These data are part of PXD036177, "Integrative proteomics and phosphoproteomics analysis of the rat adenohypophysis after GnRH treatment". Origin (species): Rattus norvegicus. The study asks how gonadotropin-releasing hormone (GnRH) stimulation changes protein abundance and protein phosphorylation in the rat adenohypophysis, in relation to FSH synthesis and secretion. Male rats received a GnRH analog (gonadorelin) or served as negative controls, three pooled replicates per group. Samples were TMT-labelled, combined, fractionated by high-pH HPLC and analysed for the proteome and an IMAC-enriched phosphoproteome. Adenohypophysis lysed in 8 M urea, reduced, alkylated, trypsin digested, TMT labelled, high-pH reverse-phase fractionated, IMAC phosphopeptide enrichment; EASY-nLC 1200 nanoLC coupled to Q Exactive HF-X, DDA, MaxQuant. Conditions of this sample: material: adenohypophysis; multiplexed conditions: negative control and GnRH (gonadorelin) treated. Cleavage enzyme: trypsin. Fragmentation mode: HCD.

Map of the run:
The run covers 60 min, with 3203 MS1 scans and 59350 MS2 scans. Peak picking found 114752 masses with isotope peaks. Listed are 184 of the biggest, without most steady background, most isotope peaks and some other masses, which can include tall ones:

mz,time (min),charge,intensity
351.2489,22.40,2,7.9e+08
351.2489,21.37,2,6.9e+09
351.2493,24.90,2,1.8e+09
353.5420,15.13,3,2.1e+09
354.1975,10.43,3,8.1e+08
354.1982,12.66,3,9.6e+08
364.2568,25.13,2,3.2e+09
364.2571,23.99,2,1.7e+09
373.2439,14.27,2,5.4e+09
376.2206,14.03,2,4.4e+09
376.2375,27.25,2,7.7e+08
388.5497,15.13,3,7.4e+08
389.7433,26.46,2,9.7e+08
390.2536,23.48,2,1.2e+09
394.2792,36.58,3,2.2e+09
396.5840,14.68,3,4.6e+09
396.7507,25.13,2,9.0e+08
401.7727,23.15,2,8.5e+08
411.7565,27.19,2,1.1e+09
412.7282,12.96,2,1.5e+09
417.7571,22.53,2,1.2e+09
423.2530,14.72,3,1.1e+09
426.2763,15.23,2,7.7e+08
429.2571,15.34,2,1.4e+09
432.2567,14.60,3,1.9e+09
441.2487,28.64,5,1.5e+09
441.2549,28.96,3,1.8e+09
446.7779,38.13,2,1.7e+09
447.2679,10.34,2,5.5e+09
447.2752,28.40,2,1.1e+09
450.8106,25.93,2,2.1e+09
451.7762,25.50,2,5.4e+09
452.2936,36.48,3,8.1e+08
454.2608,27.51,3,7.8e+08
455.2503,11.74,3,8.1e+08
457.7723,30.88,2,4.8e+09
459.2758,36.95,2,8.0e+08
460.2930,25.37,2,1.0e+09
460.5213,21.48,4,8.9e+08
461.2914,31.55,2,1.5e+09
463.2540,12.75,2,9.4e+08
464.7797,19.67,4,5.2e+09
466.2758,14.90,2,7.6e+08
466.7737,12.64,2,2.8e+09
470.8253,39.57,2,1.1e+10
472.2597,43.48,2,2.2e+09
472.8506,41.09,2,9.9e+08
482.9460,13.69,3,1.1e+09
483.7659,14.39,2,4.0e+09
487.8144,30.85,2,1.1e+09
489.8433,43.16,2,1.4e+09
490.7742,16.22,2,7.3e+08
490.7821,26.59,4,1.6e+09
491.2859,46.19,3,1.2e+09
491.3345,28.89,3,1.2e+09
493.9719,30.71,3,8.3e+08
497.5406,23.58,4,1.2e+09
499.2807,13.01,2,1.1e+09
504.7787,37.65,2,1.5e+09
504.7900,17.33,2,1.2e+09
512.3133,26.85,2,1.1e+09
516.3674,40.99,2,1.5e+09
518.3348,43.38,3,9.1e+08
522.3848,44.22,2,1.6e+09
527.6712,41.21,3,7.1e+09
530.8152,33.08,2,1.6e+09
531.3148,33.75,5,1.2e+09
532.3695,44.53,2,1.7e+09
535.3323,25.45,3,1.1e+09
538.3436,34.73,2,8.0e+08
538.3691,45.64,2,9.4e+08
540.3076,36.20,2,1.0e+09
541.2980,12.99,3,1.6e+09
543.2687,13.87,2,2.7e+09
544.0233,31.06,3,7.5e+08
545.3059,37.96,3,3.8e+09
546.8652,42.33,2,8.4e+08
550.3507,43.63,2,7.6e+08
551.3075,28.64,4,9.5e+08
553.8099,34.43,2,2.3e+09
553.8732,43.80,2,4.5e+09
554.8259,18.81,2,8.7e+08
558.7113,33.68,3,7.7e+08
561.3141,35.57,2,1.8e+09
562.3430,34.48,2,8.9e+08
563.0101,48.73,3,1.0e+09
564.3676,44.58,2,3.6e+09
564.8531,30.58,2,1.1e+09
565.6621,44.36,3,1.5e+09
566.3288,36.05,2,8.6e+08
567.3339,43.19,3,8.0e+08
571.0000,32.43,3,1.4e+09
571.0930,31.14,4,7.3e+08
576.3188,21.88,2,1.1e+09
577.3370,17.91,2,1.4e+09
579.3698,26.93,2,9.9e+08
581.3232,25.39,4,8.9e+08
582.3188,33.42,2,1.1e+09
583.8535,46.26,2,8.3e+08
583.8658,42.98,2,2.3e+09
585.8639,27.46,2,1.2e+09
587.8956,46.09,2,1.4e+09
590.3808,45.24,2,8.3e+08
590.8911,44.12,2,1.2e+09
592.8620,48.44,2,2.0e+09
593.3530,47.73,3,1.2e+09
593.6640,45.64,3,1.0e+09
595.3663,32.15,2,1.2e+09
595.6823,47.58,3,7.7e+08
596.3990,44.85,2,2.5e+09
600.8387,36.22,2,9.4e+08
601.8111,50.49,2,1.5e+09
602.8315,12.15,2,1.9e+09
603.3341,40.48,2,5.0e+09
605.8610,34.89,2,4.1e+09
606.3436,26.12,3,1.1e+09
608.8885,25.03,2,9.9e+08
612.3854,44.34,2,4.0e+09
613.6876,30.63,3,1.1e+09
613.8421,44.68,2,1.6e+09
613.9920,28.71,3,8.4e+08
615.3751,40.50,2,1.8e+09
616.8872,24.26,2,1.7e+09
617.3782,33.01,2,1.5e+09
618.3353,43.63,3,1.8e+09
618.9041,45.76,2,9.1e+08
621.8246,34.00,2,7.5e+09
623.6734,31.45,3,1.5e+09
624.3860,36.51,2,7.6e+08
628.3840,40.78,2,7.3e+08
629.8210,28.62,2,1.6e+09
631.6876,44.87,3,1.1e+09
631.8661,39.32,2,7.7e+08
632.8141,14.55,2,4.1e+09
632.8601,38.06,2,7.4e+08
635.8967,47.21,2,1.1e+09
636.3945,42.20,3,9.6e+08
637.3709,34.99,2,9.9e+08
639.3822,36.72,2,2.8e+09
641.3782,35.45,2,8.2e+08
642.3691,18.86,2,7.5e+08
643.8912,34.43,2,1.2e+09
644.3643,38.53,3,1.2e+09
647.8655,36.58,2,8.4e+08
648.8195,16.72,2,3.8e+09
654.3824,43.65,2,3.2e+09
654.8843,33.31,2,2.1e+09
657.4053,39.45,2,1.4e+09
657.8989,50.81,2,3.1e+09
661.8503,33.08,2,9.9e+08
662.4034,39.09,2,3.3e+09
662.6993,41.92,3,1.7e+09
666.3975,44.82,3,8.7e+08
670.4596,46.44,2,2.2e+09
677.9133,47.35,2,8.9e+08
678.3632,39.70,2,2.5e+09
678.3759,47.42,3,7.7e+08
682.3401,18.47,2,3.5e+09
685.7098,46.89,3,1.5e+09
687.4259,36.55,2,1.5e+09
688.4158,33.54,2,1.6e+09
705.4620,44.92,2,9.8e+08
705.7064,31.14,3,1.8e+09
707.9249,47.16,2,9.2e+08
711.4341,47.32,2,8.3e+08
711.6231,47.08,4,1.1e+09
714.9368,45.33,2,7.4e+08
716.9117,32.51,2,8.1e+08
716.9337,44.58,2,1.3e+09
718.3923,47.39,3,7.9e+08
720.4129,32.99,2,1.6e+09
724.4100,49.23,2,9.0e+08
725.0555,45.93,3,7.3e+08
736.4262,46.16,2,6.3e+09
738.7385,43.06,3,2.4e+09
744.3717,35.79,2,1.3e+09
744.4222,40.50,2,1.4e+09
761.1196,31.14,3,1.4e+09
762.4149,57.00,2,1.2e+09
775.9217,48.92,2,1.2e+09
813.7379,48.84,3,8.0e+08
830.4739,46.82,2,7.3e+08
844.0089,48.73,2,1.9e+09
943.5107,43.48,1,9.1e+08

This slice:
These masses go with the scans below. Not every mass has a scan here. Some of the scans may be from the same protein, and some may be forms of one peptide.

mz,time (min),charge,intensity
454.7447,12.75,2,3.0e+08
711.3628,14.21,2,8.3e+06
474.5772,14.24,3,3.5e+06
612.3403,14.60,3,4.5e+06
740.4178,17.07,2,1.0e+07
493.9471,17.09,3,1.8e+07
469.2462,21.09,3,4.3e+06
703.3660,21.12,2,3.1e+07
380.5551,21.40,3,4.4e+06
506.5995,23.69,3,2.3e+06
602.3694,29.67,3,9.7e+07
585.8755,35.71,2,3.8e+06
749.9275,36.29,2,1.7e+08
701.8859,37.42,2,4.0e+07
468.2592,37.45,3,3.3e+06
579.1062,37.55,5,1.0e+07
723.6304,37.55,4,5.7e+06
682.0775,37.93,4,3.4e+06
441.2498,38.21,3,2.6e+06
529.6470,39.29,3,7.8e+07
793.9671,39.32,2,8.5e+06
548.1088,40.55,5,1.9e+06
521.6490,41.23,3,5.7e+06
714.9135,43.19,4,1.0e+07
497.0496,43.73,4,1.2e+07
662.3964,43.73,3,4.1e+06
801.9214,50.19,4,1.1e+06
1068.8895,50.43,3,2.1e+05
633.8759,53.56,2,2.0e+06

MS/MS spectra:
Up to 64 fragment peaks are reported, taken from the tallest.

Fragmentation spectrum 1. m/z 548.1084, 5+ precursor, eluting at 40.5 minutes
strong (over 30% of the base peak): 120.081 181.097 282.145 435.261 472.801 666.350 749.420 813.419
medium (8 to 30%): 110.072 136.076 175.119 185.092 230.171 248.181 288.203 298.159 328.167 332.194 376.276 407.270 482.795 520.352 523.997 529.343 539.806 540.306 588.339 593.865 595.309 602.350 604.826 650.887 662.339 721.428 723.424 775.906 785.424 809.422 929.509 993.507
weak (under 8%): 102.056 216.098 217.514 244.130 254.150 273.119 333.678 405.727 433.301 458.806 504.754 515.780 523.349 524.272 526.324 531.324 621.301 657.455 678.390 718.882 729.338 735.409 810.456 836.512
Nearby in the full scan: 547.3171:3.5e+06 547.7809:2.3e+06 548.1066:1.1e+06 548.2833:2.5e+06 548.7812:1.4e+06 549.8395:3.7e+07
Matches:
- (+229.16)-K(+229.16)AGTQIENIDEDFRDGLK(+229.16), 99%
From: Alpha-actinin-4 (Actn4, Q9QXQ0)
Ion assignments:
* 102.06 = E immonium
* 120.08 = F immonium
* 230.17 = tag ion
* 376.28 = y1
* 472.80 = b5++
* 482.80 = y6++
* 529.34 = b6++
* 540.31 = y7++
* 593.87 = b7++
* 604.83 = y8++
* 650.89 = b8++
* 662.34 = y9++
* 718.88 = y10++
* 775.91 = y11++

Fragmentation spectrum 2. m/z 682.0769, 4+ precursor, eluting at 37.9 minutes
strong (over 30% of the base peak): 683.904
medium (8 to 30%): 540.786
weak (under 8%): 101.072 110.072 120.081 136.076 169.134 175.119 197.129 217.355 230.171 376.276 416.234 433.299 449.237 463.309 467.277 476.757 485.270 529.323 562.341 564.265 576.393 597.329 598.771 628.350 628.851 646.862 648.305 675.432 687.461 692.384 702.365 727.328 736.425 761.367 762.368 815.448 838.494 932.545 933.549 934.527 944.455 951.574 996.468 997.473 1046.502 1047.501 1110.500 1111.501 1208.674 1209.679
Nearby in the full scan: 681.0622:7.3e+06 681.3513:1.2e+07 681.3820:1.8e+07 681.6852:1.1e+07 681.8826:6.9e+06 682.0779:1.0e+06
Matches:
- (+229.16)-DHMVTMHDVLDAQYLYDHHR, 90%
From: H/ACA ribonucleoprotein complex subunit DKC1 (Dkc1, P40615)
Ion assignments:
* 101.07 = Q immonium
* 110.07 = H immonium
* 136.08 = Y immonium
* 175.12 = y1
* 230.17 = tag ion
* 449.24 = y3
* 564.27 = y4
* 598.77 = b8++
* 648.31 = b9++
* 727.33 = y5
* 762.37 = b11++
* 944.46 = b6
Likely co-fragmented peptide: (+229.16)-EM(+15.99)GPTYADPVC(+57.02)LSK(+229.16)/3 at m/z 681.35, with y1 376.28, y2 463.31, y3 576.39, y4 736.43, b5 761.37, y6 932.55, b8 1110.50

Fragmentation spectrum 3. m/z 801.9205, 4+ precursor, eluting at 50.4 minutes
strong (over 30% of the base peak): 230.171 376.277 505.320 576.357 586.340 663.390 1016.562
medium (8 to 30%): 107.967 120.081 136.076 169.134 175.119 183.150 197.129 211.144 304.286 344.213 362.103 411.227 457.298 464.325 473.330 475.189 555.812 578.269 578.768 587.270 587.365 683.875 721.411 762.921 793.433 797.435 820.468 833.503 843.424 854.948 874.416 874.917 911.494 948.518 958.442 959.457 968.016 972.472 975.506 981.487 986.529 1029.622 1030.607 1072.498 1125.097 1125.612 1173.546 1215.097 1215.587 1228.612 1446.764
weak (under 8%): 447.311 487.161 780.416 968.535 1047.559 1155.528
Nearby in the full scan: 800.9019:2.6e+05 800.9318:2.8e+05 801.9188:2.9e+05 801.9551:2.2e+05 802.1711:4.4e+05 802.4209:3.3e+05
Matches: unknown

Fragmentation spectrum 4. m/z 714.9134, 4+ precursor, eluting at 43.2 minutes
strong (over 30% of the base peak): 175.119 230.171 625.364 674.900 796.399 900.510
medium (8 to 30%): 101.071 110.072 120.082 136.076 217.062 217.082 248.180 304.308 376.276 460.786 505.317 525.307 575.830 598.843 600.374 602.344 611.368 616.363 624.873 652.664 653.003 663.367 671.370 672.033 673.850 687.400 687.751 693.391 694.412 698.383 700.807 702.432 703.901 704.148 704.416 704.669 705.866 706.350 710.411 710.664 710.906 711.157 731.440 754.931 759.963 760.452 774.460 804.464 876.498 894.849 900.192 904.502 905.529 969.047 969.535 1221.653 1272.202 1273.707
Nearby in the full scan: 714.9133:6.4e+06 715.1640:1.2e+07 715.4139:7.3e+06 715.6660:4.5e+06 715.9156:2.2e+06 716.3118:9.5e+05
Matches:
- (+229.16)-FK(+229.16)GEETVVIGQGK(+229.16)PYVFDR, 99%
From: Kinesin heavy chain isoform 5C (Kif5c, P56536)
Ion assignments:
* 101.07 = Q immonium
* 120.08 = F immonium
* 136.08 = Y immonium
* 175.12 = y1
* 230.17 = tag ion
* 460.79 = b4++
* 525.31 = b5++
* 575.83 = b6++
* 616.36 = b7-H2O++
* 625.36 = b7++
* 674.90 = b8++
* 687.75 = b13+++
* 698.38 = y10++
* 710.41 = prec-H2O++++
* 710.66 = prec-NH3++++
* 731.44 = b9++
* 754.93 = y11++
* 759.96 = b10++
* 774.46 = b15+++
* 796.40 = y6
* 804.46 = y12++
* 894.85 = b18+++
* 904.50 = y14++
* 969.05 = y15++

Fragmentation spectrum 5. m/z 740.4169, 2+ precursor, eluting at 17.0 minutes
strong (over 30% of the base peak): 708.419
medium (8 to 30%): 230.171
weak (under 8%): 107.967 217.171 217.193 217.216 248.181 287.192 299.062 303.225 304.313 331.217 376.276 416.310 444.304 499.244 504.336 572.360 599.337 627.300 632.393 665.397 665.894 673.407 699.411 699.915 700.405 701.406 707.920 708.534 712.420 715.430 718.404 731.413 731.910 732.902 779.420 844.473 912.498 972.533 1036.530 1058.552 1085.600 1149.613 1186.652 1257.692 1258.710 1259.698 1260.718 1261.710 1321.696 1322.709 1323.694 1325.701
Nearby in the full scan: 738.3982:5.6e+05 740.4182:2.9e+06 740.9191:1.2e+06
Matches:
- (+229.16)-TIQEM(+15.99)QQK(+229.16), 90%
From: Alpha-actinin-4 (Actn4, Q9QXQ0)
Ion assignments:
* 230.17 = tag ion
* 303.23 = a1
* 331.22 = b1
* 376.28 = y1
* 416.31 = a2
* 444.30 = b2
* 504.34 = y2
* 572.36 = b3
* 632.39 = y3
* 673.41 = a4
* 701.41 = b4
* 708.42 = prec-CH4SO++
* 715.43 = y4-CH4SO
* 731.41 = prec-H2O++
* 731.91 = prec-H2O++ iso1
* 844.47 = y5-CH4SO
* 912.50 = b6-CH4SO
* 972.53 = y6-CH4SO
* 1036.53 = y6
* 1149.61 = y7

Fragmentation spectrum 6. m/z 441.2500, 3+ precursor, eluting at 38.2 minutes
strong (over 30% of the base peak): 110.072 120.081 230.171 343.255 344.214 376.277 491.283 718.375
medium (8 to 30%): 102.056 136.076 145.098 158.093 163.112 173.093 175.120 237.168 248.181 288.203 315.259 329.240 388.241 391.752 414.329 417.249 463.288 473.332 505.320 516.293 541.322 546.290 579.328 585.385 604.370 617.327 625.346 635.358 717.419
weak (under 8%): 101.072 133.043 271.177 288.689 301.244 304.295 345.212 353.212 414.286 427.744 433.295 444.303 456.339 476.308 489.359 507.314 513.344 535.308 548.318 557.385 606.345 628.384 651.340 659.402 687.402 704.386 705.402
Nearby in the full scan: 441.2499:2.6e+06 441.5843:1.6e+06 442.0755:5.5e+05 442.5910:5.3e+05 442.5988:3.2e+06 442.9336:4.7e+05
Matches:
- (+229.16)-NFITAEELR, 99%
From: Alpha-actinin-4 (Actn4, Q9QXQ0)
Ion assignments:
* 102.06 = E immonium
* 120.08 = F immonium
* 145.10 = internal-TA-CO
* 158.09 = y1-NH3
* 173.09 = internal-TA
* 175.12 = y1
* 230.17 = tag ion
* 271.18 = y2-NH3
* 288.20 = y2
* 344.21 = b1
* 417.25 = y3
* 463.29 = a2
* 491.28 = b2
* 546.29 = y4
* 604.37 = b3
* 617.33 = y5
* 687.40 = b4-H2O
* 718.38 = y6

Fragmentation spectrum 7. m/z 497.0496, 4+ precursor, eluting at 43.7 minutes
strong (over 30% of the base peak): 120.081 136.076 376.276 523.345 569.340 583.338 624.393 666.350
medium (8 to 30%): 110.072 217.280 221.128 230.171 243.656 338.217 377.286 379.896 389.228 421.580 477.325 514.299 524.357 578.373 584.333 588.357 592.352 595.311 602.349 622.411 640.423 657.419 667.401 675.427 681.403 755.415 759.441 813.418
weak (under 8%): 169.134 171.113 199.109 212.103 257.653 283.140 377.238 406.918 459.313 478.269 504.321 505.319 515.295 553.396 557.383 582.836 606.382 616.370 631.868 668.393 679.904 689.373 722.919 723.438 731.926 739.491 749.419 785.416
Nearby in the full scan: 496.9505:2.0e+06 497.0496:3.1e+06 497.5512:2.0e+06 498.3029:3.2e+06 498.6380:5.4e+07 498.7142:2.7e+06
Matches:
- (+229.16)-FHLGDRPIPVTFK(+229.16), 99%
From: TraB domain containing (Trabd, A0ABK0M1Y9)
Ion assignments:
* 110.07 = H immonium
* 120.08 = F immonium
* 171.11 = internal-LG
* 230.17 = tag ion
* 257.65 = b2++
* 376.28 = y1
* 377.24 = b1
* 389.23 = b8+++
* 421.58 = b9+++
* 478.27 = b6++
* 514.30 = b2
* 523.35 = y2
* 583.34 = b8++
* 606.38 = y3-H2O
* 624.39 = y3
* 631.87 = b9++
* 679.90 = y10++
* 681.40 = b10++
* 722.92 = b11-H2O++
* 731.93 = b11++
Likely co-fragmented peptide: (+229.16)-M(+15.99)FAAFPTTK(+229.16)/3 at m/z 496.62, with y2 477.33, y3 578.37, b3 595.31, b4 666.35, y4 675.43, b5 813.42

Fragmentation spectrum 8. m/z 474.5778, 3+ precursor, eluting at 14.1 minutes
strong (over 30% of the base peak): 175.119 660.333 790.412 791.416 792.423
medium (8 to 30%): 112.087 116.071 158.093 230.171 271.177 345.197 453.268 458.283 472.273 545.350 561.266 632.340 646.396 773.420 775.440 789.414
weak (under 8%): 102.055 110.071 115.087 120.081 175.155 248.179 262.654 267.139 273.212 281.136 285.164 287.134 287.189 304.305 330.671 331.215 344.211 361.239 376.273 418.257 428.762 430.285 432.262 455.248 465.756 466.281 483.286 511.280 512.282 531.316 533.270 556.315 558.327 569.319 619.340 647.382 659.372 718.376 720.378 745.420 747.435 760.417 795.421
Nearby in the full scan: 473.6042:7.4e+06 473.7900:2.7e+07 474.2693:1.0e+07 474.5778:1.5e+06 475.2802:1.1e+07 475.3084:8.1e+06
Matches:
- (+229.16)-NQPQFQQM(+15.99)R, 90%
From: UV excision repair protein RAD23 homolog B (Rad23b, Q4KMA2)
Ion assignments:
* 112.09 = R-NH3 immonium
* 120.08 = F immonium
* 158.09 = y1-NH3
* 175.12 = y1
* 230.17 = tag ion
* 344.21 = b1
* 455.25 = b2-NH3
* 472.27 = b2
* 569.32 = b3

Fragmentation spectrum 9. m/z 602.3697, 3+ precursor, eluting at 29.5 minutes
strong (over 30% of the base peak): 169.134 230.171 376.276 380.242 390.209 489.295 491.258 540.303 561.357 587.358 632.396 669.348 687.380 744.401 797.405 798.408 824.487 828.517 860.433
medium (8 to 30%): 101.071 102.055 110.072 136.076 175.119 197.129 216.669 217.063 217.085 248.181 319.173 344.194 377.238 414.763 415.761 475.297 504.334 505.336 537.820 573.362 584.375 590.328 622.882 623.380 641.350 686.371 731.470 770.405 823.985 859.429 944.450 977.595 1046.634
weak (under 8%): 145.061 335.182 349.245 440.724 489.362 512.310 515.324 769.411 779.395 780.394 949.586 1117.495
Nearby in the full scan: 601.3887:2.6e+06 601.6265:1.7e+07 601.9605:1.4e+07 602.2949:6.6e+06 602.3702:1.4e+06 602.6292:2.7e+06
Matches:
- (+229.16)-GK(+229.16)DAFPVAGQK(+229.16), 99%
From: UV excision repair protein RAD23 homolog B (Rad23b, Q4KMA2)
Ion assignments:
* 101.07 = Q immonium
* 230.17 = tag ion
* 376.28 = y1
* 380.24 = b3++
* 414.76 = y6++
* 415.76 = b4++
* 489.30 = b5++
* 504.33 = y2
* 537.82 = b6++
* 561.36 = y3
* 587.36 = b7++
* 622.88 = b8++
* 623.38 = b8++ iso1
* 632.40 = y4
* 731.47 = y5
* 828.52 = y6
* 949.59 = a5
* 977.60 = b5
* 1046.63 = y8

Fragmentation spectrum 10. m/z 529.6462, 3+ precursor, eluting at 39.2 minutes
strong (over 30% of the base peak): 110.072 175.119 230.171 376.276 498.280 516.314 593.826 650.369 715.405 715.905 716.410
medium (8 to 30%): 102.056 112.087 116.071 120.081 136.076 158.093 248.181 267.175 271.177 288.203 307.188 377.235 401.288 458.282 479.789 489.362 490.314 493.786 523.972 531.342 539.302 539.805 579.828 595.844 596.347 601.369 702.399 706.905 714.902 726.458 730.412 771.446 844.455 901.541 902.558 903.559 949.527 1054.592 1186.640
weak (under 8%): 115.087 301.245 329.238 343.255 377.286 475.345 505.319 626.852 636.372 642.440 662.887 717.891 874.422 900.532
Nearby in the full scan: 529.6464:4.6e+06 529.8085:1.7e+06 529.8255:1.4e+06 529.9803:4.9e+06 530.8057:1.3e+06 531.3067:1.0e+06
Matches:
- (+229.16)-FRPLNEAEILR, 99%
From: Kinesin heavy chain isoform 5C (Kif5c, P56536)
Ion assignments:
* 102.06 = E immonium
* 112.09 = R-NH3 immonium
* 120.08 = F immonium
* 158.09 = y1-NH3
* 175.12 = y1
* 230.17 = tag ion
* 267.18 = b2++
* 271.18 = y2-NH3
* 288.20 = y2
* 307.19 = b3-NH3++
* 377.24 = b1
* 401.29 = y3
* 493.79 = b6++
* 516.31 = b2-NH3
* 523.97 = prec-NH3+++
* 593.83 = b8++
* 601.37 = y5
* 650.37 = b9++
* 706.91 = b10++
* 726.46 = b4-NH3
* 730.41 = y6
* 844.46 = y7
* 1054.59 = y9
* 1186.64 = b8

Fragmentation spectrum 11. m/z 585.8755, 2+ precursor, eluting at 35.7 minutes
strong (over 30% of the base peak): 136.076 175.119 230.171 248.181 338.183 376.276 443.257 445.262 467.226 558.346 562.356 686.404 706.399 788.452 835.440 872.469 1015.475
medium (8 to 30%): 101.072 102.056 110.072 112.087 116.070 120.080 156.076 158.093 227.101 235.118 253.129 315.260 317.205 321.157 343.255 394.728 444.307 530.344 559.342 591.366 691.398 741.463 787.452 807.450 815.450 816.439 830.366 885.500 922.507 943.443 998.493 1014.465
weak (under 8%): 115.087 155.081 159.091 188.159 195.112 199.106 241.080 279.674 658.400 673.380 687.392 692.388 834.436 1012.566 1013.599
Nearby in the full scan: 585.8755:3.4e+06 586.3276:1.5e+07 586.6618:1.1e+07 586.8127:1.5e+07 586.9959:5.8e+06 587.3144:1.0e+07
Matches:
- (+229.16)-STPLIIAAR, 35%
From: Protein fem-1 homolog B (Fem1b, P0C6P7), if the peptide is right
Ion assignments:
* 112.09 = R-NH3 immonium
* 158.09 = y1-NH3
* 175.12 = y1
* 230.17 = tag ion
* 317.21 = b1
* 741.46 = b5
Likely co-fragmented peptide: (+229.16)-SQLQEGPPEWK(+229.16)/3 at m/z 586.33, with y1 376.28, b2 445.26, b3 558.35, y2 562.36, b4 686.40, y3 691.40, y4 788.45, b5 815.45, b6 872.47, y5 885.50

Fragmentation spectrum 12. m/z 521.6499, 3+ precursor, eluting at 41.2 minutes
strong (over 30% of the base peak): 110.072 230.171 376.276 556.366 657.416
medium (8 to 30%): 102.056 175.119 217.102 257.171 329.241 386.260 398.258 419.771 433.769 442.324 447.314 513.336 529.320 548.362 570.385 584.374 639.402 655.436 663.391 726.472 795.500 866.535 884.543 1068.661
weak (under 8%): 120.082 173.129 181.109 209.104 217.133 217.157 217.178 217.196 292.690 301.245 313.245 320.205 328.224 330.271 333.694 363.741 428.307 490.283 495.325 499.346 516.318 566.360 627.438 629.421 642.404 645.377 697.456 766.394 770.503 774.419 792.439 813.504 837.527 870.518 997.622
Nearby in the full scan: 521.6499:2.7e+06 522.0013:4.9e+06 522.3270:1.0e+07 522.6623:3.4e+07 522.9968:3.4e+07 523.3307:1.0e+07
Matches:
- (+229.16)-VIQSLEDTAK(+229.16) via the M+1 peak, 99%
From: TBC1 domain family member 9B (Tbc1d9b, F1LRL4)
Ion assignments:
* 102.06 = E immonium
* 230.17 = tag ion
* 301.25 = a1
* 329.24 = b1
* 376.28 = y1
* 442.32 = b2
* 447.31 = y2
* 548.36 = y3
* 570.39 = b3
* 629.42 = a4
* 639.40 = b4-H2O
* 645.38 = y4-H2O
* 657.42 = b4
* 663.39 = y4
* 770.50 = b5
* 774.42 = y5-H2O
* 792.44 = y5

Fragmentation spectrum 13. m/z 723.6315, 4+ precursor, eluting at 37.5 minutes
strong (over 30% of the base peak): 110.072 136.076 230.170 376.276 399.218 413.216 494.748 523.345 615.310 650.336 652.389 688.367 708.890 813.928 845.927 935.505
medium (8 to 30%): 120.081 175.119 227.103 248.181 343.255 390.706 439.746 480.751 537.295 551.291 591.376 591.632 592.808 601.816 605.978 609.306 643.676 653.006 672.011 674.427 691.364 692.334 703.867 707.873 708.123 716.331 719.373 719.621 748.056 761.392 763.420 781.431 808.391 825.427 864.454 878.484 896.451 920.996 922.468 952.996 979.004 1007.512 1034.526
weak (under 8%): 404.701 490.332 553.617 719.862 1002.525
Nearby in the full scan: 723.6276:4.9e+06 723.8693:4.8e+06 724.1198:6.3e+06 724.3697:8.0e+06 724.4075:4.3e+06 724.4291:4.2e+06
Matches:
- (+229.16)-ASFN(+0.98)HFDK(+229.16)DHGGALGPEEFK(+229.16), 95%
From: Alpha-actinin-4 (Actn4, Q9QXQ0)
Ion assignments:
* 110.07 = H immonium
* 120.08 = F immonium
* 230.17 = tag ion
* 376.28 = y1
* 439.75 = y5++
* 523.35 = y2
* 553.62 = b10+++
* 591.63 = b12+++
* 615.31 = b13+++
* 650.34 = b4
* 652.39 = y3
* 653.01 = b14+++
* 672.01 = b15+++
* 719.37 = prec-NH3++++
* 719.62 = prec-NH3++++ iso1
* 748.06 = y16+++
* 761.39 = b9++
* 763.42 = y4-H2O
* 781.43 = y4
* 878.48 = y5
* 922.47 = b13++
* 935.51 = y6
* 979.00 = b14++
* 1007.51 = b15++

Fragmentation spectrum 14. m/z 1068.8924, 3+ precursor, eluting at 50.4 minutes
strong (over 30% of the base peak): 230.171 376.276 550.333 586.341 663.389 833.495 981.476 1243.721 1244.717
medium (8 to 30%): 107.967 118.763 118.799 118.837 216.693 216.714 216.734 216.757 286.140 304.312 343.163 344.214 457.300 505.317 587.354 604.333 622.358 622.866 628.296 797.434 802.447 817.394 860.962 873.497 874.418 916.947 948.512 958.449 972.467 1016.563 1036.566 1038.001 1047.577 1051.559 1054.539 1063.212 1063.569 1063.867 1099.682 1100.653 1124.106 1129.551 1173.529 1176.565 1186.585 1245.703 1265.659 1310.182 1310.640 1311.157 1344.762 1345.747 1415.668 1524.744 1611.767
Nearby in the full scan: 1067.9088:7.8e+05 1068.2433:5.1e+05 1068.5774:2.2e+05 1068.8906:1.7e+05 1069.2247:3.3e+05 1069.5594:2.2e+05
Matches: unknown

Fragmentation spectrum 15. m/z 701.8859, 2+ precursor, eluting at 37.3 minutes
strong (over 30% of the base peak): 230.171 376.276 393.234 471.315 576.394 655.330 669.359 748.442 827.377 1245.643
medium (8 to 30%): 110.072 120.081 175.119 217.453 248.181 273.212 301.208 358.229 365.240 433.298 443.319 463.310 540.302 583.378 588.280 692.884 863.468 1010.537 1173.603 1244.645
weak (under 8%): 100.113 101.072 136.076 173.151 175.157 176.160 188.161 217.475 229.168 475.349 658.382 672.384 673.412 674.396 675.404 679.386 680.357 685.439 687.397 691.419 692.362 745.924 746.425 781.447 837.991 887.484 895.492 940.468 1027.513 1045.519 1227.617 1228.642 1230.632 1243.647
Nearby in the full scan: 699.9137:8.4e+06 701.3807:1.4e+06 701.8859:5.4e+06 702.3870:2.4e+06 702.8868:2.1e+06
Matches:
- (+229.16)-YFDGDLSK(+229.16), 99%
From: Glucosamine-6-phosphate isomerase (Gnpda2, F7FL82)
Ion assignments:
* 120.08 = F immonium
* 136.08 = Y immonium
* 230.17 = tag ion
* 365.24 = a1
* 376.28 = y1
* 393.23 = b1
* 463.31 = y2
* 540.30 = b2
* 576.39 = y3
* 655.33 = b3
* 673.41 = y4-H2O
* 674.40 = y4-NH3
* 691.42 = y4
* 692.88 = prec-H2O++
* 748.44 = y5
* 827.38 = b5
* 863.47 = y6
* 940.47 = b6
* 1010.54 = y7

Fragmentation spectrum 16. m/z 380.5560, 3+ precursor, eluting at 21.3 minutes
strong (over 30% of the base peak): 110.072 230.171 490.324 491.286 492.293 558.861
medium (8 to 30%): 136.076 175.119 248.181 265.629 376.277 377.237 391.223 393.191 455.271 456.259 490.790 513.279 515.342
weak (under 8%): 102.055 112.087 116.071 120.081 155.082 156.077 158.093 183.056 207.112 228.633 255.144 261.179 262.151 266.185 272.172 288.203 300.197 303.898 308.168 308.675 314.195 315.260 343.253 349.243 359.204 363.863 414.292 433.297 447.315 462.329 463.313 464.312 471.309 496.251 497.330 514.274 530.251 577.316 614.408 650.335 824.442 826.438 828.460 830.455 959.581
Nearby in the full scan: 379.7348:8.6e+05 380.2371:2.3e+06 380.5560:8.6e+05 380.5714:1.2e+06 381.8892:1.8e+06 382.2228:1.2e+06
Matches:
- (+229.16)-FIHGPSPR, 99%
From: Zinc finger CCCH type containing 13 (Zc3h13, E9PSN4)
Ion assignments:
* 110.07 = H immonium
* 112.09 = R-NH3 immonium
* 120.08 = F immonium
* 155.08 = internal-GP
* 158.09 = y1-NH3
* 175.12 = y1
* 228.63 = y4++
* 230.17 = tag ion
* 255.14 = y2-NH3
* 272.17 = y2
* 314.20 = b3++
* 349.24 = a1
* 359.20 = y3
* 377.24 = b1
* 456.26 = y4
* 462.33 = a2
* 490.32 = b2
* 496.25 = y5-NH3
* 513.28 = y5
* 650.34 = y6

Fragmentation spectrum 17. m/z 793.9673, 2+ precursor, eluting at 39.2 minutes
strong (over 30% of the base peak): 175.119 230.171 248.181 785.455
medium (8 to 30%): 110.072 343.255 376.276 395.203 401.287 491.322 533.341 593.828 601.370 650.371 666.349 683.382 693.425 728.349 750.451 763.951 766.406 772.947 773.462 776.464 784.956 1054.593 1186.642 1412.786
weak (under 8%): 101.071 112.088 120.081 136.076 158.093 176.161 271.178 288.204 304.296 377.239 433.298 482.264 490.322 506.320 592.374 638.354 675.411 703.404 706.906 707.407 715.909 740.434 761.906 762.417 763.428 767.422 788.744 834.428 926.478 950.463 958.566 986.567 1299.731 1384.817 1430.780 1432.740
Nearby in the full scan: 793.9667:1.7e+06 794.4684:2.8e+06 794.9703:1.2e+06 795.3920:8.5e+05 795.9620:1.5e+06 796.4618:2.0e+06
Same neutral mass as scan 10, in a different charge state and at about the same time. Recurring here: that scan's b8++, b9++, b10++, y1, y2, y3, y5 and y9.
Matches:
- (+229.16)-FRPLNEAEILR, 99%
From: Kinesin heavy chain isoform 5C (Kif5c, P56536)
Ion assignments:
* 112.09 = R-NH3 immonium
* 120.08 = F immonium
* 158.09 = y1-NH3
* 175.12 = y1
* 230.17 = tag ion
* 271.18 = y2-NH3
* 288.20 = y2
* 377.24 = b1
* 401.29 = y3
* 533.34 = b2
* 593.83 = b8++
* 601.37 = y5
* 650.37 = b9++
* 706.91 = b10++
* 707.41 = b10++ iso1
* 784.96 = prec-H2O++
* 785.46 = prec-NH3++
* 958.57 = a6
* 986.57 = b6
* 1054.59 = y9
* 1186.64 = b8
* 1299.73 = b9

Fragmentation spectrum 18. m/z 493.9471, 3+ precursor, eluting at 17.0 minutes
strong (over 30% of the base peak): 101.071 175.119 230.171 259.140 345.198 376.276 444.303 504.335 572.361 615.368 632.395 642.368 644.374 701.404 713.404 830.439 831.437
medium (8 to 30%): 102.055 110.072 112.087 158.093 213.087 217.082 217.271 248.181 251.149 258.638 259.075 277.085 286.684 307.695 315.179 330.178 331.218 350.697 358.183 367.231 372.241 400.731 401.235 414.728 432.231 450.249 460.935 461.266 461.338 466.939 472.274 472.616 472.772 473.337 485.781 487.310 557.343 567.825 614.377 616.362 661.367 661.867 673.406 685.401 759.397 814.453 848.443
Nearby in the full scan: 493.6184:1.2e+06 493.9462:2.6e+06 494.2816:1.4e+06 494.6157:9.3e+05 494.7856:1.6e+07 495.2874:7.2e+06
The same neutral mass as scan 5, at another charge and at about the same time. The peaks in common include that scan's b1, b2, b3, b4, y1, y2 and y3.
Matches:
- (+229.16)-TIQEM(+15.99)QQK(+229.16), 99%
From: Alpha-actinin-4 (Actn4, Q9QXQ0)
Ion assignments:
* 101.07 = Q immonium
* 102.06 = E immonium
* 230.17 = tag ion
* 331.22 = b1
* 376.28 = y1
* 444.30 = b2
* 472.62 = prec-CH4SO+++
* 487.31 = y2-NH3
* 504.34 = y2
* 572.36 = b3
* 615.37 = y3-NH3
* 632.40 = y3
* 673.41 = a4
* 701.40 = b4
* 848.44 = b5

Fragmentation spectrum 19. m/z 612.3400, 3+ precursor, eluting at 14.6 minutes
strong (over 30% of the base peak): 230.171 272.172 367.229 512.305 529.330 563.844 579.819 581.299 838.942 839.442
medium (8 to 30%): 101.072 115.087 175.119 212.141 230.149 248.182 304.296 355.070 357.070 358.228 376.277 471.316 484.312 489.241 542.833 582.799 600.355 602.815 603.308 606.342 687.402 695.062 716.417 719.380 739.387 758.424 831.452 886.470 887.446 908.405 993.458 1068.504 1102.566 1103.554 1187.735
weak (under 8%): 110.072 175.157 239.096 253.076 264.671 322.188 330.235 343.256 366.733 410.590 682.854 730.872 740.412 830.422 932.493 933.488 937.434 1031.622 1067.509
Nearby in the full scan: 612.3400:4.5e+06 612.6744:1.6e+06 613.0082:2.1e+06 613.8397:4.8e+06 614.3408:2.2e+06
Matches:
- (+229.16)-QLESAQTDSNRK(+229.16), 99%
From: Kinesin heavy chain isoform 5C (Kif5c, P56536)
Ion assignments:
* 101.07 = Q immonium
* 230.17 = tag ion
* 330.24 = a1
* 358.23 = b1
* 367.23 = y4++
* 376.28 = y1
* 471.32 = b2
* 600.36 = b3
* 606.34 = prec-H2O+++
* 682.85 = y10++
* 716.42 = y4-NH3
* 730.87 = y11-NH3++
* 739.39 = y11++
* 740.41 = b5-H2O
* 758.42 = b5
* 831.45 = y5-NH3
* 886.47 = b6
* 932.49 = y6-NH3
* 933.49 = y6-NH3 iso1
* 1102.57 = b8

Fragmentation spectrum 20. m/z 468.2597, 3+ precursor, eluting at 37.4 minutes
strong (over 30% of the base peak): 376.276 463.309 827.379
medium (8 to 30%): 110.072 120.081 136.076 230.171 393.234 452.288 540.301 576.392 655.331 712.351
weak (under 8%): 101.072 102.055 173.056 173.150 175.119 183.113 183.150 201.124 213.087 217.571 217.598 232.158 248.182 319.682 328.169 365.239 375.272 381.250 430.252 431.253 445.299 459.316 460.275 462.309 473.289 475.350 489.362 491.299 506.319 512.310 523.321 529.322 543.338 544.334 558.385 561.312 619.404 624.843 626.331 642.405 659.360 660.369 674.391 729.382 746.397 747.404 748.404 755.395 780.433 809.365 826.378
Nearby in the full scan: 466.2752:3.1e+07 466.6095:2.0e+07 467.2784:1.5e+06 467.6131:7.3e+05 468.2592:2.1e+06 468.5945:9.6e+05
The same neutral mass as scan 15, in a different charge state and at about the same time. The peaks in common include that scan's b1, b2, b3, b5, y1, y2 and y3.
Matches:
- (+229.16)-YFDGDLSK(+229.16), 99%
From: Glucosamine-6-phosphate isomerase (Gnpda2, F7FL82)
Ion assignments:
* 120.08 = F immonium
* 136.08 = Y immonium
* 173.06 = internal-DG
* 183.11 = internal-LS-H2O
* 201.12 = internal-LS
* 230.17 = tag ion
* 232.16 = y2++
* 365.24 = a1
* 376.28 = y1
* 393.23 = b1
* 445.30 = y2-H2O
* 463.31 = y2
* 512.31 = a2
* 540.30 = b2
* 558.39 = y3-H2O
* 576.39 = y3
* 655.33 = b3
* 674.39 = y4-NH3
* 712.35 = b4
* 809.37 = b5-H2O
* 827.38 = b5

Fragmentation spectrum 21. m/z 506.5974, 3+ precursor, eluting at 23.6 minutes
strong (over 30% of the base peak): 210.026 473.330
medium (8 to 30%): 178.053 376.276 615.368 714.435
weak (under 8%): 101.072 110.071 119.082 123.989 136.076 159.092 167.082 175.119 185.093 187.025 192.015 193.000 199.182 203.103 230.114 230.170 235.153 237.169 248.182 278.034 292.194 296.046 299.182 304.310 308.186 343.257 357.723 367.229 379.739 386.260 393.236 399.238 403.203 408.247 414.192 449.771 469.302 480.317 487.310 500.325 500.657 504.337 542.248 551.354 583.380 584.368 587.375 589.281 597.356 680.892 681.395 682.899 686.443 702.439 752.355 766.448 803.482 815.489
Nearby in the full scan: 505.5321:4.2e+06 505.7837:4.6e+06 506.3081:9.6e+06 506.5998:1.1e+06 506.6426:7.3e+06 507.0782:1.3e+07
Matches:
- (+229.16)-HLASQYWGGNR, 90%
From: TBC1 domain family member 9B (Tbc1d9b, F1LRL4)
Ion assignments:
* 101.07 = Q immonium
* 110.07 = H immonium
* 136.08 = Y immonium
* 159.09 = W immonium
* 175.12 = y1
* 230.17 = tag ion
* 367.23 = b1
* 403.20 = y4
* 480.32 = b2
* 551.35 = b3
* 589.28 = y5
* 752.36 = y6
* 766.45 = b5

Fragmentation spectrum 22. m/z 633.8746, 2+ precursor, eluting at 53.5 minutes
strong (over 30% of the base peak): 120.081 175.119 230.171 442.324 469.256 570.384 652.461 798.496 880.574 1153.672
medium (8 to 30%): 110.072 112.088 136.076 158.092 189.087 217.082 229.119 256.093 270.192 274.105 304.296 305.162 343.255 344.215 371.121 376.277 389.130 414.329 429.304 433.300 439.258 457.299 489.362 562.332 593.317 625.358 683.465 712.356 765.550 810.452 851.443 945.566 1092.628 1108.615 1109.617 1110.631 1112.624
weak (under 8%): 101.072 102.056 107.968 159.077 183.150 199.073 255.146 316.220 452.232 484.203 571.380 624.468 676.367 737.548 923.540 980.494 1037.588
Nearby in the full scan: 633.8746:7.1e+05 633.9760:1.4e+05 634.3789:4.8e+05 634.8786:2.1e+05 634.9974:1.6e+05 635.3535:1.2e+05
Matches:
- (+229.16)-NLLIDFFR, 99%
From: Ribosome production factor 2 homolog (Rpf2, A0A8I5ZMX0)
Ion assignments:
* 112.09 = R-NH3 immonium
* 120.08 = F immonium
* 158.09 = y1-NH3
* 175.12 = y1
* 230.17 = tag ion
* 305.16 = y2-NH3
* 316.22 = a1
* 344.22 = b1
* 429.30 = a2
* 452.23 = y3-NH3
* 457.30 = b2
* 469.26 = y3
* 570.38 = b3
* 625.36 = prec-NH3++
* 683.47 = b4
* 798.50 = b5
* 810.45 = y6
* 923.54 = y7
* 945.57 = b6
* 1092.63 = b7

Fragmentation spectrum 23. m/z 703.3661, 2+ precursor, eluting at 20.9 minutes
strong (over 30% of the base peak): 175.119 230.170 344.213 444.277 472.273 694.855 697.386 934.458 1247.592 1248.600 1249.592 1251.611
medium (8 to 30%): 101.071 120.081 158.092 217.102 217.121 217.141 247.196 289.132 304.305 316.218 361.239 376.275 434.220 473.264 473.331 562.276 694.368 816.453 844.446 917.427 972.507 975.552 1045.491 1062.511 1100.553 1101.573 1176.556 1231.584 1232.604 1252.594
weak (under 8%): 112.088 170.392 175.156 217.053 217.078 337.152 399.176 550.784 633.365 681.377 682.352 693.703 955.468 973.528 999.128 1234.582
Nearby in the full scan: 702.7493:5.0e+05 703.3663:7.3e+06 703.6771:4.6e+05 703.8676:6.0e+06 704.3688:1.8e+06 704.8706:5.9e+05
Compared with scan 8, the neutral mass is about 15.99 Da lighter. Shared peaks include scan 8's b1, b2 and y1.
Matches:
- (+229.16)-NQPQFQQMR, 99%
From: UV excision repair protein RAD23 homolog B (Rad23b, Q4KMA2)
Ion assignments:
* 101.07 = Q immonium
* 112.09 = R-NH3 immonium
* 120.08 = F immonium
* 158.09 = y1-NH3
* 175.12 = y1
* 230.17 = tag ion
* 289.13 = y2-NH3
* 316.22 = a1
* 344.21 = b1
* 434.22 = y3
* 444.28 = a2
* 472.27 = b2
* 562.28 = y4
* 694.37 = prec-H2O++
* 694.86 = prec-NH3++
* 697.39 = b4
* 816.45 = a5
* 844.45 = b5
* 917.43 = y7-NH3
* 934.46 = y7
* 955.47 = b6-NH3
* 972.51 = b6
* 1045.49 = y8-NH3
* 1062.51 = y8
* 1100.55 = b7

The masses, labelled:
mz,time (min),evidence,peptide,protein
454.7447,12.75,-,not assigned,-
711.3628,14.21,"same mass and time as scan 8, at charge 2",(+229.16)-NQPQFQQM(+15.99)R,Rad23b
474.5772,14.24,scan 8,(+229.16)-NQPQFQQM(+15.99)R,Rad23b
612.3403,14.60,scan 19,(+229.16)-QLESAQTDSNRK(+229.16),Kif5c
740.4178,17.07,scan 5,(+229.16)-TIQEM(+15.99)QQK(+229.16),Actn4
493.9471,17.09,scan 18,(+229.16)-TIQEM(+15.99)QQK(+229.16),Actn4
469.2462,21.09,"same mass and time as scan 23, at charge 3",(+229.16)-NQPQFQQMR,Rad23b
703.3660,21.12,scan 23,(+229.16)-NQPQFQQMR,Rad23b
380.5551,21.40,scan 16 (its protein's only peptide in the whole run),(+229.16)-FIHGPSPR,Zc3h13 (rests on one peptide)
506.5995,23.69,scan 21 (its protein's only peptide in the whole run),(+229.16)-HLASQYWGGNR,Tbc1d9b (rests on one peptide)
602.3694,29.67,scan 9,(+229.16)-GK(+229.16)DAFPVAGQK(+229.16),Rad23b
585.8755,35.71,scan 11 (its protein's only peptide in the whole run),(+229.16)-STPLIIAAR (only a guess),"Fem1b, if the peptide is right (rests on one peptide)"
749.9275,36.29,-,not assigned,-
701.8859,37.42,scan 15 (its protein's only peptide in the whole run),(+229.16)-YFDGDLSK(+229.16),Gnpda2 (rests on one peptide)
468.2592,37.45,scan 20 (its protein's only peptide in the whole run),(+229.16)-YFDGDLSK(+229.16),Gnpda2 (rests on one peptide)
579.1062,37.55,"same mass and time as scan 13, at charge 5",(+229.16)-ASFN(+0.98)HFDK(+229.16)DHGGALGPEEFK(+229.16),Actn4
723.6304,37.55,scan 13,(+229.16)-ASFN(+0.98)HFDK(+229.16)DHGGALGPEEFK(+229.16),Actn4
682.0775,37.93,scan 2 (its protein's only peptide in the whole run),(+229.16)-DHMVTMHDVLDAQYLYDHHR,Dkc1 (rests on one peptide)
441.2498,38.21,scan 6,(+229.16)-NFITAEELR,Actn4
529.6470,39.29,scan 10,(+229.16)-FRPLNEAEILR,Kif5c
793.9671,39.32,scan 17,(+229.16)-FRPLNEAEILR,Kif5c
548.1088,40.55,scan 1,(+229.16)-K(+229.16)AGTQIENIDEDFRDGLK(+229.16),Actn4
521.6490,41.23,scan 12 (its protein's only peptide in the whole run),(+229.16)-VIQSLEDTAK(+229.16) via the M+1 peak,Tbc1d9b (rests on one peptide)
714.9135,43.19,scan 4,(+229.16)-FK(+229.16)GEETVVIGQGK(+229.16)PYVFDR,Kif5c
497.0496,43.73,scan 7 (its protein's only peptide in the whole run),(+229.16)-FHLGDRPIPVTFK(+229.16),Trabd (rests on one peptide)
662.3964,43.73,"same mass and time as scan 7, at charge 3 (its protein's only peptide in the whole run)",(+229.16)-FHLGDRPIPVTFK(+229.16),Trabd (rests on one peptide)
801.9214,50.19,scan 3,not assigned,-
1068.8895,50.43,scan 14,not assigned,-
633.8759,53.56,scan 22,(+229.16)-NLLIDFFR,Rpf2

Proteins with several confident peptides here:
- Scans 1, 5, 6, 13 and 18: 4 peptides of Alpha-actinin-4 (Actn4, Q9QXQ0). These scans cover residues 66-83, 324-331, 772-791 and 860-868 of its 911 residues.
- Scans 4, 10, 17 and 19: 3 peptides of Kinesin heavy chain isoform 5C (Kif5c, P56536). These scans cover residues 15-25, 33-51 and 606-617 of its 955 residues.
- Scans 8, 9 and 23: 2 peptides of UV excision repair protein RAD23 homolog B (Rad23b, Q4KMA2). These scans cover residues 35-45 and 281-289 of its 415 residues.
- Scans 12 and 21: 2 peptides of TBC1 domain family member 9B (Tbc1d9b, F1LRL4). These scans cover residues 794-803 and 832-842 of its 1263 residues.